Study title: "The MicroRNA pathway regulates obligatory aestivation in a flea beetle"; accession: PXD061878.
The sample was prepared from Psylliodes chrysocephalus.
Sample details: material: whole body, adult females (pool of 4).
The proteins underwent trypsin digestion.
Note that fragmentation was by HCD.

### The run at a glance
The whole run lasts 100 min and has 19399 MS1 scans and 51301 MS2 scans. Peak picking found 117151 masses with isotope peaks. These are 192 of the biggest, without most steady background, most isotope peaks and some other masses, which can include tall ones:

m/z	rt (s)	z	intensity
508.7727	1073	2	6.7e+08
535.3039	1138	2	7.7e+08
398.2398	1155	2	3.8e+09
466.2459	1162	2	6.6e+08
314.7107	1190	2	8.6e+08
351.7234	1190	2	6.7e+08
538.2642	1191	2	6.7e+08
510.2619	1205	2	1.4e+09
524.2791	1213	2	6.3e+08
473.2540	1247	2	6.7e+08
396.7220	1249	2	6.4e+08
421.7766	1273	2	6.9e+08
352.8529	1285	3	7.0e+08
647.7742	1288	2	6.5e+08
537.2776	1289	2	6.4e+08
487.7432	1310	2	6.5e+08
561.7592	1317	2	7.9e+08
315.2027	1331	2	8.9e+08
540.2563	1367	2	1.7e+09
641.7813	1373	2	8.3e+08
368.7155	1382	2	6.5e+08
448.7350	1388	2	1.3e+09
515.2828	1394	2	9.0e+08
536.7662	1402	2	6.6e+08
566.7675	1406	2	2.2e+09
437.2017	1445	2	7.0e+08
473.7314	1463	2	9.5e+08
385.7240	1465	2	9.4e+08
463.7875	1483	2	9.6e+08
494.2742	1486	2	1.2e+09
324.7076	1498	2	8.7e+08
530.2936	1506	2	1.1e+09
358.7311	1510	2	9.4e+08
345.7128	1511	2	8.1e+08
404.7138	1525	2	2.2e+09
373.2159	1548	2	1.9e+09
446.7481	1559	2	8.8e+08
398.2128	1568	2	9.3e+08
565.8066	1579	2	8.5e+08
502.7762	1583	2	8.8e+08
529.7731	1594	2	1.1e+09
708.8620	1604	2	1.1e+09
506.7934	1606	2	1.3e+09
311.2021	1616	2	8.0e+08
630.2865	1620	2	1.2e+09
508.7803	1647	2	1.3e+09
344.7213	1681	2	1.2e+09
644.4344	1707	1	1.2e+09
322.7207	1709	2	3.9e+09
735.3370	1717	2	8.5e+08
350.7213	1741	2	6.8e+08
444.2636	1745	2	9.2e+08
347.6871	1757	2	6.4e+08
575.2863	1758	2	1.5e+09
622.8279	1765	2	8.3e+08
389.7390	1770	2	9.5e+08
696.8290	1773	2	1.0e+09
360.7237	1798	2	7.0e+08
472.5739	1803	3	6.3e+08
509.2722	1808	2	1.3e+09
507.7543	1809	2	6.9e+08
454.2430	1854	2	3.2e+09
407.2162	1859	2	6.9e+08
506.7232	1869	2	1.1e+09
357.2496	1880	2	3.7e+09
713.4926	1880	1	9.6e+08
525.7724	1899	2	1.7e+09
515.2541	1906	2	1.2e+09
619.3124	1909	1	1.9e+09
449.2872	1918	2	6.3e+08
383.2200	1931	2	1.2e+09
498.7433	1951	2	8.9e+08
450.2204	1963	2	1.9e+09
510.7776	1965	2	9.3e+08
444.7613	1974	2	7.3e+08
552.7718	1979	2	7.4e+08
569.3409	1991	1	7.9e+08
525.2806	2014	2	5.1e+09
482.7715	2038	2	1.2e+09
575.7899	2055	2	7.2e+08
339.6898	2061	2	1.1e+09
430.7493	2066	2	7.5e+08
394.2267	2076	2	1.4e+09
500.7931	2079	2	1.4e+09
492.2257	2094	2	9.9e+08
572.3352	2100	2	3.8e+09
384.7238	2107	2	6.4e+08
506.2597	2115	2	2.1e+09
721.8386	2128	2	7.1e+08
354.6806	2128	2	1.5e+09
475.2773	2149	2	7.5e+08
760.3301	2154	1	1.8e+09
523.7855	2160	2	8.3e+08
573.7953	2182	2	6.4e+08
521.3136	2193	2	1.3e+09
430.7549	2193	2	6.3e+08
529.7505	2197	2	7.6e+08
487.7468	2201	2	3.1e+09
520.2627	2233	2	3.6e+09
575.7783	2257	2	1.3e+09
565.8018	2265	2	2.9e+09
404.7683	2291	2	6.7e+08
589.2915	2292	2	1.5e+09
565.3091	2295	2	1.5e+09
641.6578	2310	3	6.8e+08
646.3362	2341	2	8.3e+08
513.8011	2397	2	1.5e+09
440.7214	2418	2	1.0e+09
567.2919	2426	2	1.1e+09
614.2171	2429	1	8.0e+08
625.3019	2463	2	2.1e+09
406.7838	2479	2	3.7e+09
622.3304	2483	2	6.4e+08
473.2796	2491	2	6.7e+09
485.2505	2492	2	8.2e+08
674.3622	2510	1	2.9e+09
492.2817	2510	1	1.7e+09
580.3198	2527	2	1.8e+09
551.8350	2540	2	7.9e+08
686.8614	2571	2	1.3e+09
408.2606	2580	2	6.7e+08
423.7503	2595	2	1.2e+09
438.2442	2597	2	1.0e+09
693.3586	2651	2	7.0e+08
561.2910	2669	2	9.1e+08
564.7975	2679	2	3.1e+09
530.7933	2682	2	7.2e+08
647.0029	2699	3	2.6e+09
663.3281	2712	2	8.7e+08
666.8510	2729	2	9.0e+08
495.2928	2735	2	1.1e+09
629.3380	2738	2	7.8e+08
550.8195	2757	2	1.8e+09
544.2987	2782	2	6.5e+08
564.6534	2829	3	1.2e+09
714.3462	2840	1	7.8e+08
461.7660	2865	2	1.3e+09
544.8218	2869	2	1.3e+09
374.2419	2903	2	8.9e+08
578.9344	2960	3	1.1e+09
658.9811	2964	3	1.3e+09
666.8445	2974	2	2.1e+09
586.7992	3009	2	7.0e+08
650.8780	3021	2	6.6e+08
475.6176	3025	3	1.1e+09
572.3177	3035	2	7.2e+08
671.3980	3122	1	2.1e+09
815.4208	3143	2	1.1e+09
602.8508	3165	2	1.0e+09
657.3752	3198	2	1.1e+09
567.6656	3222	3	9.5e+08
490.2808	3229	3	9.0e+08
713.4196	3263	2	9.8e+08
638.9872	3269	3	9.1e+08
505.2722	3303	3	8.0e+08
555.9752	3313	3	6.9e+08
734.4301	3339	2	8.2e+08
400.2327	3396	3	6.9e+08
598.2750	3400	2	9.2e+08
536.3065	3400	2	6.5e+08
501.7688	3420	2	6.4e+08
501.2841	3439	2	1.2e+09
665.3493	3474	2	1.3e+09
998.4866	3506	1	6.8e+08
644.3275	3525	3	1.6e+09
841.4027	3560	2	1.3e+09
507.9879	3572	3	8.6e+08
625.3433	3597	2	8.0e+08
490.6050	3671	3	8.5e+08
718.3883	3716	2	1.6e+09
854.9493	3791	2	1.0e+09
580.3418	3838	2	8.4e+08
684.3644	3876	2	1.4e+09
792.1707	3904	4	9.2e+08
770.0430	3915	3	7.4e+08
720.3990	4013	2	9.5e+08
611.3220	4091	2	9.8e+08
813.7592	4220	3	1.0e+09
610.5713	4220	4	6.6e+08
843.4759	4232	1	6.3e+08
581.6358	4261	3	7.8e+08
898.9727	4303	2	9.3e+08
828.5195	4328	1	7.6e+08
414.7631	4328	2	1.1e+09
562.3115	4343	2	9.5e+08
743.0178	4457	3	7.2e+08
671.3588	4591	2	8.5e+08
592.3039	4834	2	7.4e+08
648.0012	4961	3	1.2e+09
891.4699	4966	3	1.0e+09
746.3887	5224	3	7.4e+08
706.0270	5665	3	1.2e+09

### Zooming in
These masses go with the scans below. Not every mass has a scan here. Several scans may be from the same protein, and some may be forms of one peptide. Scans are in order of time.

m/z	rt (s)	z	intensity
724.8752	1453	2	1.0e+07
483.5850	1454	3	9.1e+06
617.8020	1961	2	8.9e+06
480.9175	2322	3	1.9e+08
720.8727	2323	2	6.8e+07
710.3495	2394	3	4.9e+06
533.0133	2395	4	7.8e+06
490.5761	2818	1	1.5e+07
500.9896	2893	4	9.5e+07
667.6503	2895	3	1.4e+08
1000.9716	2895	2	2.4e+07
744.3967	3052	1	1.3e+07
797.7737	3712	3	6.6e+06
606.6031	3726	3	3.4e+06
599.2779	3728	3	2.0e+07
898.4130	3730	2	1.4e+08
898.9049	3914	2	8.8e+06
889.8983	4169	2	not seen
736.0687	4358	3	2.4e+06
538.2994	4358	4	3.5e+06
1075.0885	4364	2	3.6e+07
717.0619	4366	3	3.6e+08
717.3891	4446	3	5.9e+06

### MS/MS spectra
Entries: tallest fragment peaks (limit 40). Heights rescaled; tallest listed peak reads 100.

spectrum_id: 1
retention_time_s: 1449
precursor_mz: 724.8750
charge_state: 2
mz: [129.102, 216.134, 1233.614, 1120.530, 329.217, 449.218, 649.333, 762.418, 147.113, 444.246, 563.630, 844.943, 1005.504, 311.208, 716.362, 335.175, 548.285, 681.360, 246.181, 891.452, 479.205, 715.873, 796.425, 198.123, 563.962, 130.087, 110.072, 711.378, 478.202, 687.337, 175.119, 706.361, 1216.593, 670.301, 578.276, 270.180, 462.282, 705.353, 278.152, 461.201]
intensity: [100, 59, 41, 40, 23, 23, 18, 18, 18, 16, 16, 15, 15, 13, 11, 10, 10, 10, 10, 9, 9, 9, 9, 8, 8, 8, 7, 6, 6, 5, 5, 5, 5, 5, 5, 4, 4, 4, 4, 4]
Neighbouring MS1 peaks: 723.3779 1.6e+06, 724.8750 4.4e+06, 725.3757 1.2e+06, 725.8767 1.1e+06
Candidate sequences:
#1 SKIDNELTVNGMK [very high]
Source protein: Apolipophorin (PSYICH_LOCUS3168, A0A9P0CET2)
Peaks accounted for: 147.113 [y1+] | 278.152 [y2+] | 335.175 [y3+] | 449.218 [y4+] | 548.285 [y5+] | 649.333 [y6+] | 762.418 [y7+] | 891.452 [y8+] | 1005.504 [y9+] | 1120.530 [y10+] | 1233.614 [y11+] | 681.360 [y12++] | 216.134 [b2+] | 329.217 [b3+] | 444.246 [b4+] | 687.337 [b6+] | 129.102 [y1-H2O+] | 130.087 [y1-NH3+] | 1216.593 [y11-NH3+] | 198.123 [b2-H2O+] | 311.208 [b3-H2O+] | 670.301 [b6-NH3+] | 715.873 [precursor-H2O++] | 716.362 [precursor-NH3++]

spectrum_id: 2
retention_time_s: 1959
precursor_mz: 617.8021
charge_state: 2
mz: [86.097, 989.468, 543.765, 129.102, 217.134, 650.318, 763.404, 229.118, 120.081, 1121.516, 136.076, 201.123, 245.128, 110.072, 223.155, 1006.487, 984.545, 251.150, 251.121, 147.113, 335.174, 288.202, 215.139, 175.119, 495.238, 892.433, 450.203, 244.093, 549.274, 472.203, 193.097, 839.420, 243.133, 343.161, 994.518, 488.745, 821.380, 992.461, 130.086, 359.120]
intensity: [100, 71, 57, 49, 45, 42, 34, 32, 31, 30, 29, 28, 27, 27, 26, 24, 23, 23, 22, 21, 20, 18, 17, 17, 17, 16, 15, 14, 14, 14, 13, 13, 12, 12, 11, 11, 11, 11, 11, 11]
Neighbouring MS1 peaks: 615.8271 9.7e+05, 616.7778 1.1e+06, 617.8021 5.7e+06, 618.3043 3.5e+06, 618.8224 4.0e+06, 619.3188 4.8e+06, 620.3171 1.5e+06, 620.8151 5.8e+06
Candidate sequences:
#1 IDNELTVN(deam)GMK [very high]
Source protein: Apolipophorin (PSYICH_LOCUS3168, A0A9P0CET2)
Peaks accounted for: 147.113 [y1+] | 335.174 [y3+] | 450.203 [y4+] | 549.274 [y5+] | 650.318 [y6+] | 763.404 [y7+] | 1006.487 [y9+] | 1121.516 [y10+] | 229.118 [b2+] | 343.161 [b3+] | 472.203 [b4+] | 129.102 [y1-H2O+] | 130.086 [y1-NH3+] | 989.468 [y9-NH3+] | 495.238 [y9-NH3++] | 201.123 [a2+] | 215.139 [internal-LT] | 243.133 [internal-EL] | 244.093 [internal-NE] | 359.120 [internal-DNE] | 86.097 [imm(L/I)]

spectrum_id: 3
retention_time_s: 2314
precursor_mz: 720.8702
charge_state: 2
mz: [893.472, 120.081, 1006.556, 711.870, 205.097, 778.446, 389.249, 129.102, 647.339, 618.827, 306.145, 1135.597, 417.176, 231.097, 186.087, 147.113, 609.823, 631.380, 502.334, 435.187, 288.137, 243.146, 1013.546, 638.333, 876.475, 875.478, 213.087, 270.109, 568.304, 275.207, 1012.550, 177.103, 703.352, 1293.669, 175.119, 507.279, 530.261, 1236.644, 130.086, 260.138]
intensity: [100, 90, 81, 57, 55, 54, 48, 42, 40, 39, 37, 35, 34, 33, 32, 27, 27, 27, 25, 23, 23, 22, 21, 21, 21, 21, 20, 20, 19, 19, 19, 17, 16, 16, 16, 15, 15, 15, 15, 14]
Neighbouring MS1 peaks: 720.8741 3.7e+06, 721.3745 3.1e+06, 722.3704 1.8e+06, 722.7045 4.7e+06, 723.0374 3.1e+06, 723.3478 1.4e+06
Candidate sequences:
#1 FGTELDFEINKK [very high]
Source protein: Apolipophorin (PSYICH_LOCUS3168, A0A9P0CET2)
Peaks accounted for: 147.113 [y1+] | 275.207 [y2+] | 389.249 [y3+] | 502.334 [y4+] | 631.380 [y5+] | 778.446 [y6+] | 893.472 [y7+] | 1006.556 [y8+] | 1135.597 [y9+] | 568.304 [y9++] | 1236.644 [y10+] | 618.827 [y10++] | 1293.669 [y11+] | 647.339 [y11++] | 205.097 [b2+] | 306.145 [b3+] | 435.187 [b4+] | 129.102 [y1-H2O+] | 130.086 [y1-NH3+] | 609.823 [y10-H2O++] | 638.333 [y11-H2O++] | 288.137 [b3-H2O+] | 417.176 [b4-H2O+] | 530.261 [b5-H2O+] | 177.103 [a2+] | 711.870 [precursor-H2O++] | 213.087 [internal-TE-H2O] | 231.097 [internal-TE] | 243.146 [internal-NK] | 120.081 [imm(F)]

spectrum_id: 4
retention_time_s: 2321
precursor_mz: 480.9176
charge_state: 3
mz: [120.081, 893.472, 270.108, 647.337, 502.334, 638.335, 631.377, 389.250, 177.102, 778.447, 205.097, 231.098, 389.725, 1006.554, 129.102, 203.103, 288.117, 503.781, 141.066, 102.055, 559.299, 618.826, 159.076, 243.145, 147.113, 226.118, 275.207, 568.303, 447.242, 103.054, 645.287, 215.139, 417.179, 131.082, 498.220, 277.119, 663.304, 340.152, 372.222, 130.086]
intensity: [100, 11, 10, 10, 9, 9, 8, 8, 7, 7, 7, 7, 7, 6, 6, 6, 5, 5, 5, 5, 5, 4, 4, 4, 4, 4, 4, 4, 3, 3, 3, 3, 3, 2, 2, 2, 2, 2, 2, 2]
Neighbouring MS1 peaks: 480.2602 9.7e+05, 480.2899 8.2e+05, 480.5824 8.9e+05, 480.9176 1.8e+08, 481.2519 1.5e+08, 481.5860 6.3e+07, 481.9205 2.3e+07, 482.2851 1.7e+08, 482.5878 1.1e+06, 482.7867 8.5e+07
Same neutral mass as scan 3, in a different charge state and at about the same time. The peaks in common include that scan's y4+, y5+, y6+, y7+, y8+, y9++, y10++ and y11++.
Candidate sequences:
#1 FGTELDFEINKK [very high]
Source protein: Apolipophorin (PSYICH_LOCUS3168, A0A9P0CET2)
Peaks accounted for: 147.113 [y1+] | 275.207 [y2+] | 389.250 [y3+] | 502.334 [y4+] | 631.377 [y5+] | 778.447 [y6+] | 389.725 [y6++] | 893.472 [y7+] | 447.242 [y7++] | 1006.554 [y8+] | 503.781 [y8++] | 568.303 [y9++] | 618.826 [y10++] | 647.337 [y11++] | 205.097 [b2+] | 663.304 [b6+] | 129.102 [y1-H2O+] | 130.086 [y1-NH3+] | 372.222 [y3-NH3+] | 559.299 [y9-H2O++] | 638.335 [y11-H2O++] | 417.179 [b4-H2O+] | 645.287 [b6-H2O+] | 177.102 [a2+] | 131.082 [internal-GT-CO] | 141.066 [internal-GT-H2O] | 159.076 [internal-GT] | 203.103 [internal-TE-CO] | 231.098 [internal-TE] | 243.145 [internal-NK] | 270.108 [internal-GTE-H2O] | 277.119 [internal-FE] | 288.117 [internal-GTE] | 102.055 [imm(E)] | 120.081 [imm(F)]

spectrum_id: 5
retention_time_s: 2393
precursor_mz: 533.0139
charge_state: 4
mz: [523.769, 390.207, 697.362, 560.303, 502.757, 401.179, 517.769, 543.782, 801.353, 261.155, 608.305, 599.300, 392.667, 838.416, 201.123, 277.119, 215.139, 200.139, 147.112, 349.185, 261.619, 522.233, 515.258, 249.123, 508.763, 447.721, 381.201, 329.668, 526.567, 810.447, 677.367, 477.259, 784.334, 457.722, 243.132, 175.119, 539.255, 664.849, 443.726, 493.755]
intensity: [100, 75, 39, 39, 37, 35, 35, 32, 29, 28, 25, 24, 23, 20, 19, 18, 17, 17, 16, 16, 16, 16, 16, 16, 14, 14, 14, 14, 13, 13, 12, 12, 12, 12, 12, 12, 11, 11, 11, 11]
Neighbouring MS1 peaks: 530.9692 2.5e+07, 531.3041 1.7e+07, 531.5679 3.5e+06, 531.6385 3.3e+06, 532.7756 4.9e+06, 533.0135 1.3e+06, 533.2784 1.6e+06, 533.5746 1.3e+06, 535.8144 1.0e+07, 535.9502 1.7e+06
Candidate sequences:
#1 KTHGDFDLEFEIHGLENK [very high]
Source protein: Apolipophorin (PSYICH_LOCUS3168, A0A9P0CET2)
Peaks accounted for: 147.112 [y1+] | 261.155 [y2+] | 560.303 [y5+] | 697.362 [y6+] | 349.185 [y6++] | 810.447 [y7+] | 543.782 [y9++] | 608.305 [y10++] | 664.849 [y11++] | 539.255 [b5+] | 801.353 [b7+] | 401.179 [b7++] | 457.722 [b8++] | 599.300 [y10-H2O++] | 261.619 [b5-NH3++] | 392.667 [b7-NH3++] | 215.139 [internal-LE-CO] | 243.132 [internal-LE] | 249.123 [internal-EF-CO] | 277.119 [internal-EF]

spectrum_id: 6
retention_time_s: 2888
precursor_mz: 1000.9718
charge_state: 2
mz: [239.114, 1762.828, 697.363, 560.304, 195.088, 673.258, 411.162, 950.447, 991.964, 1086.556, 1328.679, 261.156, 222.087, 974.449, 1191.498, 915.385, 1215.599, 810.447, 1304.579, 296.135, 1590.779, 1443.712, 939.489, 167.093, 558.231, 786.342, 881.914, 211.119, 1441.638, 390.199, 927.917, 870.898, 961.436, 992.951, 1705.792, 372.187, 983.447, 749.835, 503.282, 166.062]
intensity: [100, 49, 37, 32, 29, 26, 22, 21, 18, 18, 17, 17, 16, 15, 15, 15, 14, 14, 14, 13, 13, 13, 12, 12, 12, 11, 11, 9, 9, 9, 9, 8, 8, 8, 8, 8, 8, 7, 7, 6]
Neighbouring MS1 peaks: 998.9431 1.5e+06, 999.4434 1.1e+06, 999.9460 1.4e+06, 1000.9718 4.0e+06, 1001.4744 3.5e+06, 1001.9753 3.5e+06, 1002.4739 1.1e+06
Against scan 5, the neutral mass is about 128.10 Da lighter. Shared peaks include scan 5's y2+, y5+, y6+ and y7+. Shifted by that mass: that scan's b5+ to 411.162 (b4+ here), b7+ to 673.258 (b6+ here).
Candidate sequences:
#1 THGDFDLEFEIHGLENK [very high]
Source protein: Apolipophorin (PSYICH_LOCUS3168, A0A9P0CET2)
Peaks accounted for: 261.156 [y2+] | 390.199 [y3+] | 503.282 [y4+] | 560.304 [y5+] | 697.363 [y6+] | 810.447 [y7+] | 939.489 [y8+] | 1086.556 [y9+] | 1215.599 [y10+] | 1328.679 [y11+] | 1443.712 [y12+] | 1590.779 [y13+] | 1762.828 [y15+] | 881.914 [y15++] | 950.447 [y16++] | 239.114 [b2+] | 296.135 [b3+] | 411.162 [b4+] | 558.231 [b5+] | 673.258 [b6+] | 786.342 [b7+] | 915.385 [b8+] | 1191.498 [b10+] | 1304.579 [b11+] | 1441.638 [b12+] | 749.835 [b13++] | 870.898 [b15++] | 927.917 [b16++] | 372.187 [y3-H2O+] | 211.119 [a2+] | 991.964 [precursor-H2O++] | 167.093 [internal-HG-CO] | 195.088 [internal-HG]

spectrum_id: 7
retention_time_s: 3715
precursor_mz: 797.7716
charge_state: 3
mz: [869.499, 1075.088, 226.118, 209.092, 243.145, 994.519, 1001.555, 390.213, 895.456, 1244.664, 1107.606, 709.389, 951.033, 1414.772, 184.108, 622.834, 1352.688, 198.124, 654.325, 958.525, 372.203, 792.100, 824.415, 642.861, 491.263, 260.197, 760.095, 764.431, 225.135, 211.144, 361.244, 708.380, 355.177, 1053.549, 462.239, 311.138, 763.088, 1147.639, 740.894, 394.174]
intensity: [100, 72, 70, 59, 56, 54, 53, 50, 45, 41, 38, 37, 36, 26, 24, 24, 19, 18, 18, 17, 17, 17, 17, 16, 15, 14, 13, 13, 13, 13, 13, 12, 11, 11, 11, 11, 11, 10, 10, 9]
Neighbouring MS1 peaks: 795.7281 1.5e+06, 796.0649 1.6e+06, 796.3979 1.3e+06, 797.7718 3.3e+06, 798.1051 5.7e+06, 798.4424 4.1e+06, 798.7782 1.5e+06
Candidate sequences:
#1 NKFTYPLLGIHLVADYGQTLK [very high]
Source protein: Apolipophorin (PSYICH_LOCUS3168, A0A9P0CET2)
Peaks accounted for: 260.197 [y2+] | 361.244 [y3+] | 709.389 [y6+] | 824.415 [y7+] | 895.456 [y8+] | 994.519 [y9+] | 1107.606 [y10+] | 1244.664 [y11+] | 622.834 [y11++] | 1414.772 [y13+] | 764.431 [y14++] | 869.499 [y16++] | 951.033 [y17++] | 1001.555 [y18++] | 1075.088 [y19++] | 243.145 [b2+] | 390.213 [b3+] | 491.263 [b4+] | 654.325 [b5+] | 642.861 [b11++] | 225.135 [b2-H2O+] | 226.118 [b2-NH3+] | 372.203 [b3-H2O+] | 792.100 [precursor-NH3+++] | 211.144 [internal-PL]

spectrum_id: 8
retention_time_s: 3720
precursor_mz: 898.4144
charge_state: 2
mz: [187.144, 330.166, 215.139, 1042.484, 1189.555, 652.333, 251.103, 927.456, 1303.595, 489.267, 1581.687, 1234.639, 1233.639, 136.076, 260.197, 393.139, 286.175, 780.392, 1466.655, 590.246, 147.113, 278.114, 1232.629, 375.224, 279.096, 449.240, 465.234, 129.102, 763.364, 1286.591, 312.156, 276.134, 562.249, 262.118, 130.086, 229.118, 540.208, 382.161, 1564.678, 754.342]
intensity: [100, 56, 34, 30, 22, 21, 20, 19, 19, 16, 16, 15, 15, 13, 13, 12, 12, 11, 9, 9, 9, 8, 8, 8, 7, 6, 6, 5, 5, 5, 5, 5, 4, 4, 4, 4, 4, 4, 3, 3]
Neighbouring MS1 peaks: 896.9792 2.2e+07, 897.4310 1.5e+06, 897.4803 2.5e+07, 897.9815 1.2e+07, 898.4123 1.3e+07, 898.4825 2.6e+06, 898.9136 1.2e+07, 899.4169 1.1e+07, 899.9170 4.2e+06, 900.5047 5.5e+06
Candidate sequences:
#1 TLDYNFDFQYNDIK [very high]
Source protein: Apolipophorin (PSYICH_LOCUS3168, A0A9P0CET2)
Peaks accounted for: 147.113 [y1+] | 260.197 [y2+] | 375.224 [y3+] | 489.267 [y4+] | 652.333 [y5+] | 780.392 [y6+] | 927.456 [y7+] | 1042.484 [y8+] | 1189.555 [y9+] | 1303.595 [y10+] | 1466.655 [y11+] | 1581.687 [y12+] | 215.139 [b2+] | 330.166 [b3+] | 754.342 [b6+] | 129.102 [y1-H2O+] | 130.086 [y1-NH3+] | 763.364 [y6-NH3+] | 312.156 [b3-H2O+] | 590.246 [b5-NH3+] | 187.144 [a2+] | 229.118 [internal-LD] | 251.103 [internal-DY-CO] | 262.118 [internal-NF] | 276.134 [internal-FQ] | 278.114 [internal-YN] | 279.096 [internal-DY] | 393.139 [internal-DYN] | 540.208 [internal-DYNF] | 136.076 [imm(Y)]

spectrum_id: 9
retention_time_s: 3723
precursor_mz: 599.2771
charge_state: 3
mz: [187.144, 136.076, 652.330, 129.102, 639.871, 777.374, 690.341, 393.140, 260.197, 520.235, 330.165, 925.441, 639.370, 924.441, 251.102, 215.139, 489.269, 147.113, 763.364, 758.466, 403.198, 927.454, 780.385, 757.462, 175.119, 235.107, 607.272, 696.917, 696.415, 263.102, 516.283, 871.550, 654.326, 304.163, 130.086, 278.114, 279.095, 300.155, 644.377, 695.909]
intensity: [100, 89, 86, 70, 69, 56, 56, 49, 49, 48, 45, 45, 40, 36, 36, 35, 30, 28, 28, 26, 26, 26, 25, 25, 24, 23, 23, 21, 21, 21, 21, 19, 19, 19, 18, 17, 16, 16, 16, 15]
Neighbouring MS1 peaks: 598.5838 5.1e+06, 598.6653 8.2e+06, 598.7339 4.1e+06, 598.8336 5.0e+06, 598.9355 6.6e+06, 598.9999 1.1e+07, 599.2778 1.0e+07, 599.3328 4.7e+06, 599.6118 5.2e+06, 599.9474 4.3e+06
Same neutral mass as scan 8, in a different charge state and at about the same time. Recurring here: that scan's b2+, b3+, y1+, y2+, y4+, y5+, y6+ and y7+.
Candidate sequences:
#1 TLDYNFDFQYNDIK [very high]
Source protein: Apolipophorin (PSYICH_LOCUS3168, A0A9P0CET2)
Peaks accounted for: 147.113 [y1+] | 260.197 [y2+] | 489.269 [y4+] | 652.330 [y5+] | 780.385 [y6+] | 927.454 [y7+] | 215.139 [b2+] | 330.165 [b3+] | 607.272 [b5+] | 129.102 [y1-H2O+] | 130.086 [y1-NH3+] | 763.364 [y6-NH3+] | 187.144 [a2+] | 235.107 [internal-FD-CO] | 251.102 [internal-DY-CO] | 263.102 [internal-FD] | 278.114 [internal-YN] | 279.095 [internal-DY] | 393.140 [internal-DYN] | 136.076 [imm(Y)]

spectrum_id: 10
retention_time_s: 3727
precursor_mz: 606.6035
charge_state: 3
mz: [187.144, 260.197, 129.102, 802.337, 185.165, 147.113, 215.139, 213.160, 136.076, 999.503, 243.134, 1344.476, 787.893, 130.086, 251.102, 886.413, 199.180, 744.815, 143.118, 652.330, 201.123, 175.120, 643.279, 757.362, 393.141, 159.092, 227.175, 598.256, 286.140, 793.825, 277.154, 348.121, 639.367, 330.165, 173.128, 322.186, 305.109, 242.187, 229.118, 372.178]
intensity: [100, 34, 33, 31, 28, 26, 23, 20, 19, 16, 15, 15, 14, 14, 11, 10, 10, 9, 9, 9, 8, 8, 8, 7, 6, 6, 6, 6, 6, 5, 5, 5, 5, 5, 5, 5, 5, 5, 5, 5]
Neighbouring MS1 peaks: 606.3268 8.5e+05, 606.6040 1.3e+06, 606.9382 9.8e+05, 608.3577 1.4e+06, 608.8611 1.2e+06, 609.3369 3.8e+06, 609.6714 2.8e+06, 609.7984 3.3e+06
Candidate sequences:
#1 TLDYNFDFQYNDIK plus a sodium ion in place of a proton (+21.982 Da), site not determined [low]
Source protein: Apolipophorin (PSYICH_LOCUS3168, A0A9P0CET2), if the peptide is right
Peaks accounted for: 147.113 [y1+] | 260.197 [y2+] | 652.330 [y5+] | 802.337 [y12++] | 215.139 [b2+] | 330.165 [b3+] | 129.102 [y1-H2O+] | 130.086 [y1-NH3+] | 242.187 [y2-H2O+] | 793.825 [y12-NH3++] | 187.144 [a2+] | 201.123 [internal-LD-CO] | 229.118 [internal-LD] | 393.141 [internal-DYN] | 136.076 [imm(Y)]

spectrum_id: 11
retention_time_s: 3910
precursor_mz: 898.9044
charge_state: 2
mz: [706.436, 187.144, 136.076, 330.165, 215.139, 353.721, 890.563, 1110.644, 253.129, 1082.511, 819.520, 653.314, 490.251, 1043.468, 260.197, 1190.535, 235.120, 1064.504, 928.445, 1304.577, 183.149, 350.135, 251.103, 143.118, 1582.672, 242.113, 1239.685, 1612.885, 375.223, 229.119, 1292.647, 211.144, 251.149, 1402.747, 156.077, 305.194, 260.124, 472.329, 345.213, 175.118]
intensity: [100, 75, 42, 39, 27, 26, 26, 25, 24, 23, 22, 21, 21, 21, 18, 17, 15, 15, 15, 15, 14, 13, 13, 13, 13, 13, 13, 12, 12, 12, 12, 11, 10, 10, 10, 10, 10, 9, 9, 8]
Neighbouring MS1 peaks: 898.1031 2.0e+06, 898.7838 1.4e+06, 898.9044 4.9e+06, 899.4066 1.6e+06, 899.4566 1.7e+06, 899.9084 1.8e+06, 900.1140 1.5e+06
Relative to scan 8, this peptide measures about 0.98 Da heavier. The peaks in common include scan 8's b2+, b3+, y2+ and y3+. Moved by the same mass: scan 8's y4+ to 490.251, y5+ to 653.314, y7+ to 928.445, y8+ to 1043.468, y9+ to 1190.535.
Candidate sequences:
#1 TLDYNFDFQYN(deam)DIK [very high]
Source protein: Apolipophorin (PSYICH_LOCUS3168, A0A9P0CET2)
Peaks accounted for: 260.197 [y2+] | 375.223 [y3+] | 490.251 [y4+] | 653.314 [y5+] | 928.445 [y7+] | 1043.468 [y8+] | 1190.535 [y9+] | 1304.577 [y10+] | 1582.672 [y12+] | 215.139 [b2+] | 330.165 [b3+] | 187.144 [a2+] | 229.119 [internal-LD] | 136.076 [imm(Y)]

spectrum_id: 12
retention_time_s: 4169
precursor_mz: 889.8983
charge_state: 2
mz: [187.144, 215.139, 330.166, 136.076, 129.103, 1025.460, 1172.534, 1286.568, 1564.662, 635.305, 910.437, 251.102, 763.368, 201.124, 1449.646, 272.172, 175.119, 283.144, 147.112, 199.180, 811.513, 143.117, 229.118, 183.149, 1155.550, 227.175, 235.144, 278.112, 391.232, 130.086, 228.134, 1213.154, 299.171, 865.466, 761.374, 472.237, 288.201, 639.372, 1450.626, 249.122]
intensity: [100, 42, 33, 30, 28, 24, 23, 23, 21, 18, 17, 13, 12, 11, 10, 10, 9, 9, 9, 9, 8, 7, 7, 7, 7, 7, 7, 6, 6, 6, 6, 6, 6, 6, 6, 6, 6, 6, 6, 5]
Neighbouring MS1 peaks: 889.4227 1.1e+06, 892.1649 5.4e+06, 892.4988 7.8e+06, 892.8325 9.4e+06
Relative to scan 9, the neutral mass is about 17.03 Da lighter. Shared peaks include scan 9's b2+, b3+ and y1+. Moved by the same mass: scan 9's y4+ to 472.237, y5+ to 635.305, y6+ to 763.368, y7+ to 910.437.
Candidate sequences:
#1 TLDYNFDFQYN(-nh3)DIK [moderate]
Source protein: Apolipophorin (PSYICH_LOCUS3168, A0A9P0CET2), if the peptide is right
Peaks accounted for: 147.112 [y1+] | 472.237 [y4+] | 635.305 [y5+] | 763.368 [y6+] | 910.437 [y7+] | 1025.460 [y8+] | 1172.534 [y9+] | 1286.568 [y10+] | 1449.646 [y11+] | 1564.662 [y12+] | 215.139 [b2+] | 330.166 [b3+] | 129.103 [y1-H2O+] | 130.086 [y1-NH3+] | 187.144 [a2+] | 201.124 [internal-LD-CO] | 229.118 [internal-LD] | 278.112 [internal-YN] | 136.076 [imm(Y)]

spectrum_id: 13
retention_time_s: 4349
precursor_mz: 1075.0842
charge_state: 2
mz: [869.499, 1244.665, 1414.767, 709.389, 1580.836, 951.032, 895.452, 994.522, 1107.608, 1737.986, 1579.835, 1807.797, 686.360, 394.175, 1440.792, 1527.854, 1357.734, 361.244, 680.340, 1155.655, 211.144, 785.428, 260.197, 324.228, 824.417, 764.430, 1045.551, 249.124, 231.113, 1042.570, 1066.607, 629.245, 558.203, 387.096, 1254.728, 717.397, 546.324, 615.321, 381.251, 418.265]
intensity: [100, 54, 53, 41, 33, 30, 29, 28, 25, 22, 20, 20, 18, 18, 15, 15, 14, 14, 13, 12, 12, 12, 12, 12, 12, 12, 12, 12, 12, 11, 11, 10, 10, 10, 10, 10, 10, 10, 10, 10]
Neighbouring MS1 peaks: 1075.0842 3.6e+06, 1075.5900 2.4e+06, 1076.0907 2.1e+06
Relative to scan 7, the neutral mass is about 242.14 Da lighter. Shared peaks include scan 7's y8+, y9+, y10+, y11+, y13+, y14++, y16++ and y17++. Moved by the same mass: that scan's b4+ to 249.124 (b2+ here).
Candidate sequences:
#1 FTYPLLGIHLVADYGQTLK [very high]
Source protein: Apolipophorin (PSYICH_LOCUS3168, A0A9P0CET2)
Peaks accounted for: 260.197 [y2+] | 361.244 [y3+] | 546.324 [y5+] | 709.389 [y6+] | 824.417 [y7+] | 895.452 [y8+] | 994.522 [y9+] | 1107.608 [y10+] | 1244.665 [y11+] | 1357.734 [y12+] | 1414.767 [y13+] | 1527.854 [y14+] | 764.430 [y14++] | 1737.986 [y16+] | 869.499 [y16++] | 951.032 [y17++] | 249.124 [b2+] | 1042.570 [b9+] | 1155.655 [b10+] | 1254.728 [b11+] | 1440.792 [b13+] | 231.113 [b2-H2O+] | 394.175 [b3-H2O+] | 717.397 [b6-H2O+] | 211.144 [internal-PL] | 324.228 [internal-PLL] | 381.251 [internal-PLLG]

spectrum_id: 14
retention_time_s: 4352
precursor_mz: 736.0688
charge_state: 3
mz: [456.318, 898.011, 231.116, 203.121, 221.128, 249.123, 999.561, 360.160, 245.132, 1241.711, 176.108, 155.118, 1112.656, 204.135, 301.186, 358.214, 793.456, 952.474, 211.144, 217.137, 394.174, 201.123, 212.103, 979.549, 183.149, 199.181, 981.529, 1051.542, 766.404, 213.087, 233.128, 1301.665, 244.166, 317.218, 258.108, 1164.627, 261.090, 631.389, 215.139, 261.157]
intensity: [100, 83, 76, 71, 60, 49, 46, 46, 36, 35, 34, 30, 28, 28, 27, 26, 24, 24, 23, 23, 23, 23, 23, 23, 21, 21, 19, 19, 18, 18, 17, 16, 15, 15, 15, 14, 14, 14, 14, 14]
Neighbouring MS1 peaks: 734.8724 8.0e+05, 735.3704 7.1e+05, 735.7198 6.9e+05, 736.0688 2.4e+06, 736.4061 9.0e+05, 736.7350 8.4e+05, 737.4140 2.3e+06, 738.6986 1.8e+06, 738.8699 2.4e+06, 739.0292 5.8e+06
Candidate sequences: unassigned

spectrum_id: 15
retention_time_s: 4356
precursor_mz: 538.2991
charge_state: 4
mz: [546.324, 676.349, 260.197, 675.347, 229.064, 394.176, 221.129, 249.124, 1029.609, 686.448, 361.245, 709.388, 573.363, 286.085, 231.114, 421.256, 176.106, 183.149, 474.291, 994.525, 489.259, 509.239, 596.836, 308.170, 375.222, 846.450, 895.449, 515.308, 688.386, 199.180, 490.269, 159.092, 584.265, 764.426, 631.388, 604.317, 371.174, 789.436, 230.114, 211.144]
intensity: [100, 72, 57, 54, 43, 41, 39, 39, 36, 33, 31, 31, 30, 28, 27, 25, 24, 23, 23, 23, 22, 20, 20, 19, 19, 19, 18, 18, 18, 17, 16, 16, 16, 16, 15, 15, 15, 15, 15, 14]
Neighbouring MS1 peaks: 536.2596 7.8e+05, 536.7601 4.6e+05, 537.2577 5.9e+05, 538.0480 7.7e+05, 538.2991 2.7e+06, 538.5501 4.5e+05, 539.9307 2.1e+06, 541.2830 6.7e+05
Candidate sequences:
#1 FTYPLLGIHLVADYGQTLK via the M+1 peak [very high]
Source protein: Apolipophorin (PSYICH_LOCUS3168, A0A9P0CET2)
Peaks accounted for: 260.197 [y2+] | 361.245 [y3+] | 546.324 [y5+] | 709.388 [y6+] | 895.449 [y8+] | 994.525 [y9+] | 764.426 [y14++] | 249.124 [b2+] | 509.239 [b4+] | 231.114 [b2-H2O+] | 394.176 [b3-H2O+] | 604.317 [b5-H2O+] | 221.129 [a2+] | 183.149 [internal-PL-CO] | 211.144 [internal-PL] | 230.114 [internal-QT] | 308.170 [internal-GIH] | 421.256 [internal-LGIH] | 631.388 [internal-PLLGIH]

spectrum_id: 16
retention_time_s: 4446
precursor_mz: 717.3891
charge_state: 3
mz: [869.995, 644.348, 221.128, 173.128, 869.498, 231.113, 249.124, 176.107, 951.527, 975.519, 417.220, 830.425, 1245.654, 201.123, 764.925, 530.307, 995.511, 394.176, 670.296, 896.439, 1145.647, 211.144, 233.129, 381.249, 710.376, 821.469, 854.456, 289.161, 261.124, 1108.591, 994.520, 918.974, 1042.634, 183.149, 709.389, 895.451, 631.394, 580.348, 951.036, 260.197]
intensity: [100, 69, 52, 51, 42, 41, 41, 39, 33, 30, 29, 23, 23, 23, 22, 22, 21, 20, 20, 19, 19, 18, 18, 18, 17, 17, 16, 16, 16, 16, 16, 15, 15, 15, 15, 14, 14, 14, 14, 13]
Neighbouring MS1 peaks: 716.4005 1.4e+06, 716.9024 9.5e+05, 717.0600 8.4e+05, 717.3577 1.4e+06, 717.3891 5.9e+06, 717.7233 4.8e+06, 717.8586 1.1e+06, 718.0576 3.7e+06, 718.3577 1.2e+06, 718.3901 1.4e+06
Relative to scan 13, this peptide measures about 0.99 Da heavier. Recurring here: that scan's b2+ and y2+. Moved by the same mass: that scan's y6+ to 710.376, y8+ to 896.439, y9+ to 995.511, y10+ to 1108.591, y11+ to 1245.654.
Candidate sequences:
#1 FTYPLLGIHLVADYGQ(deam)TLK [high]
Source protein: Apolipophorin (PSYICH_LOCUS3168, A0A9P0CET2)
Peaks accounted for: 260.197 [y2+] | 710.376 [y6+] | 896.439 [y8+] | 995.511 [y9+] | 1108.591 [y10+] | 1245.654 [y11+] | 764.925 [y14++] | 821.469 [y15++] | 869.995 [y16++] | 951.527 [y17++] | 249.124 [b2+] | 231.113 [b2-H2O+] | 394.176 [b3-H2O+] | 221.128 [a2+] | 183.149 [internal-PL-CO] | 211.144 [internal-PL] | 233.129 [internal-YP-CO] | 261.124 [internal-YP] | 381.249 [internal-PLLG] | 631.394 [internal-PLLGIH]

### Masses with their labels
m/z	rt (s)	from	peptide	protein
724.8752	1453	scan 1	SKIDNELTVNGMK	Apolipophorin (A0A9P0CET2)
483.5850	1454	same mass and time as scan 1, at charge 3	SKIDNELTVNGMK	Apolipophorin (A0A9P0CET2)
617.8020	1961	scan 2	IDNELTVN(deam)GMK	Apolipophorin (A0A9P0CET2)
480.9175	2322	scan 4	FGTELDFEINKK	Apolipophorin (A0A9P0CET2)
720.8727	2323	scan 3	FGTELDFEINKK	Apolipophorin (A0A9P0CET2)
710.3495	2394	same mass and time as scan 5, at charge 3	KTHGDFDLEFEIHGLENK	Apolipophorin (A0A9P0CET2)
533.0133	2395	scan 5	KTHGDFDLEFEIHGLENK	Apolipophorin (A0A9P0CET2)
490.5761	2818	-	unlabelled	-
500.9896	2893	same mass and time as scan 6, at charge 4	THGDFDLEFEIHGLENK	Apolipophorin (A0A9P0CET2)
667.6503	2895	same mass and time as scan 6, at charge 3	THGDFDLEFEIHGLENK	Apolipophorin (A0A9P0CET2)
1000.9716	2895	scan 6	THGDFDLEFEIHGLENK	Apolipophorin (A0A9P0CET2)
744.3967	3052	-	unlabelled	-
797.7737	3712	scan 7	NKFTYPLLGIHLVADYGQTLK	Apolipophorin (A0A9P0CET2)
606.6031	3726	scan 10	TLDYNFDFQYNDIK + a sodium ion in place of a proton (+21.982 Da) (site open) (only a guess)	Apolipophorin (A0A9P0CET2), if the peptide is right
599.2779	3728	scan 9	TLDYNFDFQYNDIK	Apolipophorin (A0A9P0CET2)
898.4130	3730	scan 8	TLDYNFDFQYNDIK	Apolipophorin (A0A9P0CET2)
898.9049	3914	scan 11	TLDYNFDFQYN(deam)DIK	Apolipophorin (A0A9P0CET2)
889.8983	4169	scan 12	TLDYNFDFQYN(-nh3)DIK (uncertain)	Apolipophorin (A0A9P0CET2), if the peptide is right
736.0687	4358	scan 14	unlabelled	-
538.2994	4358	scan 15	FTYPLLGIHLVADYGQTLK via the M+1 peak	Apolipophorin (A0A9P0CET2)
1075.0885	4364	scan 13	FTYPLLGIHLVADYGQTLK	Apolipophorin (A0A9P0CET2)
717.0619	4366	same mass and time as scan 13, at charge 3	FTYPLLGIHLVADYGQTLK	Apolipophorin (A0A9P0CET2)
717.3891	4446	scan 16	FTYPLLGIHLVADYGQ(deam)TLK	Apolipophorin (A0A9P0CET2)

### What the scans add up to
- Scans 1, 2, 3, 4, 5, 6, 7, 8, 9, 11, 13, 15 and 16: 8 peptides of Apolipophorin (PSYICH_LOCUS3168, A0A9P0CET2). These scans cover residues 1252-1315 and 1330-1342 of its 3356 residues. Scans 10 and 12 may belong here too.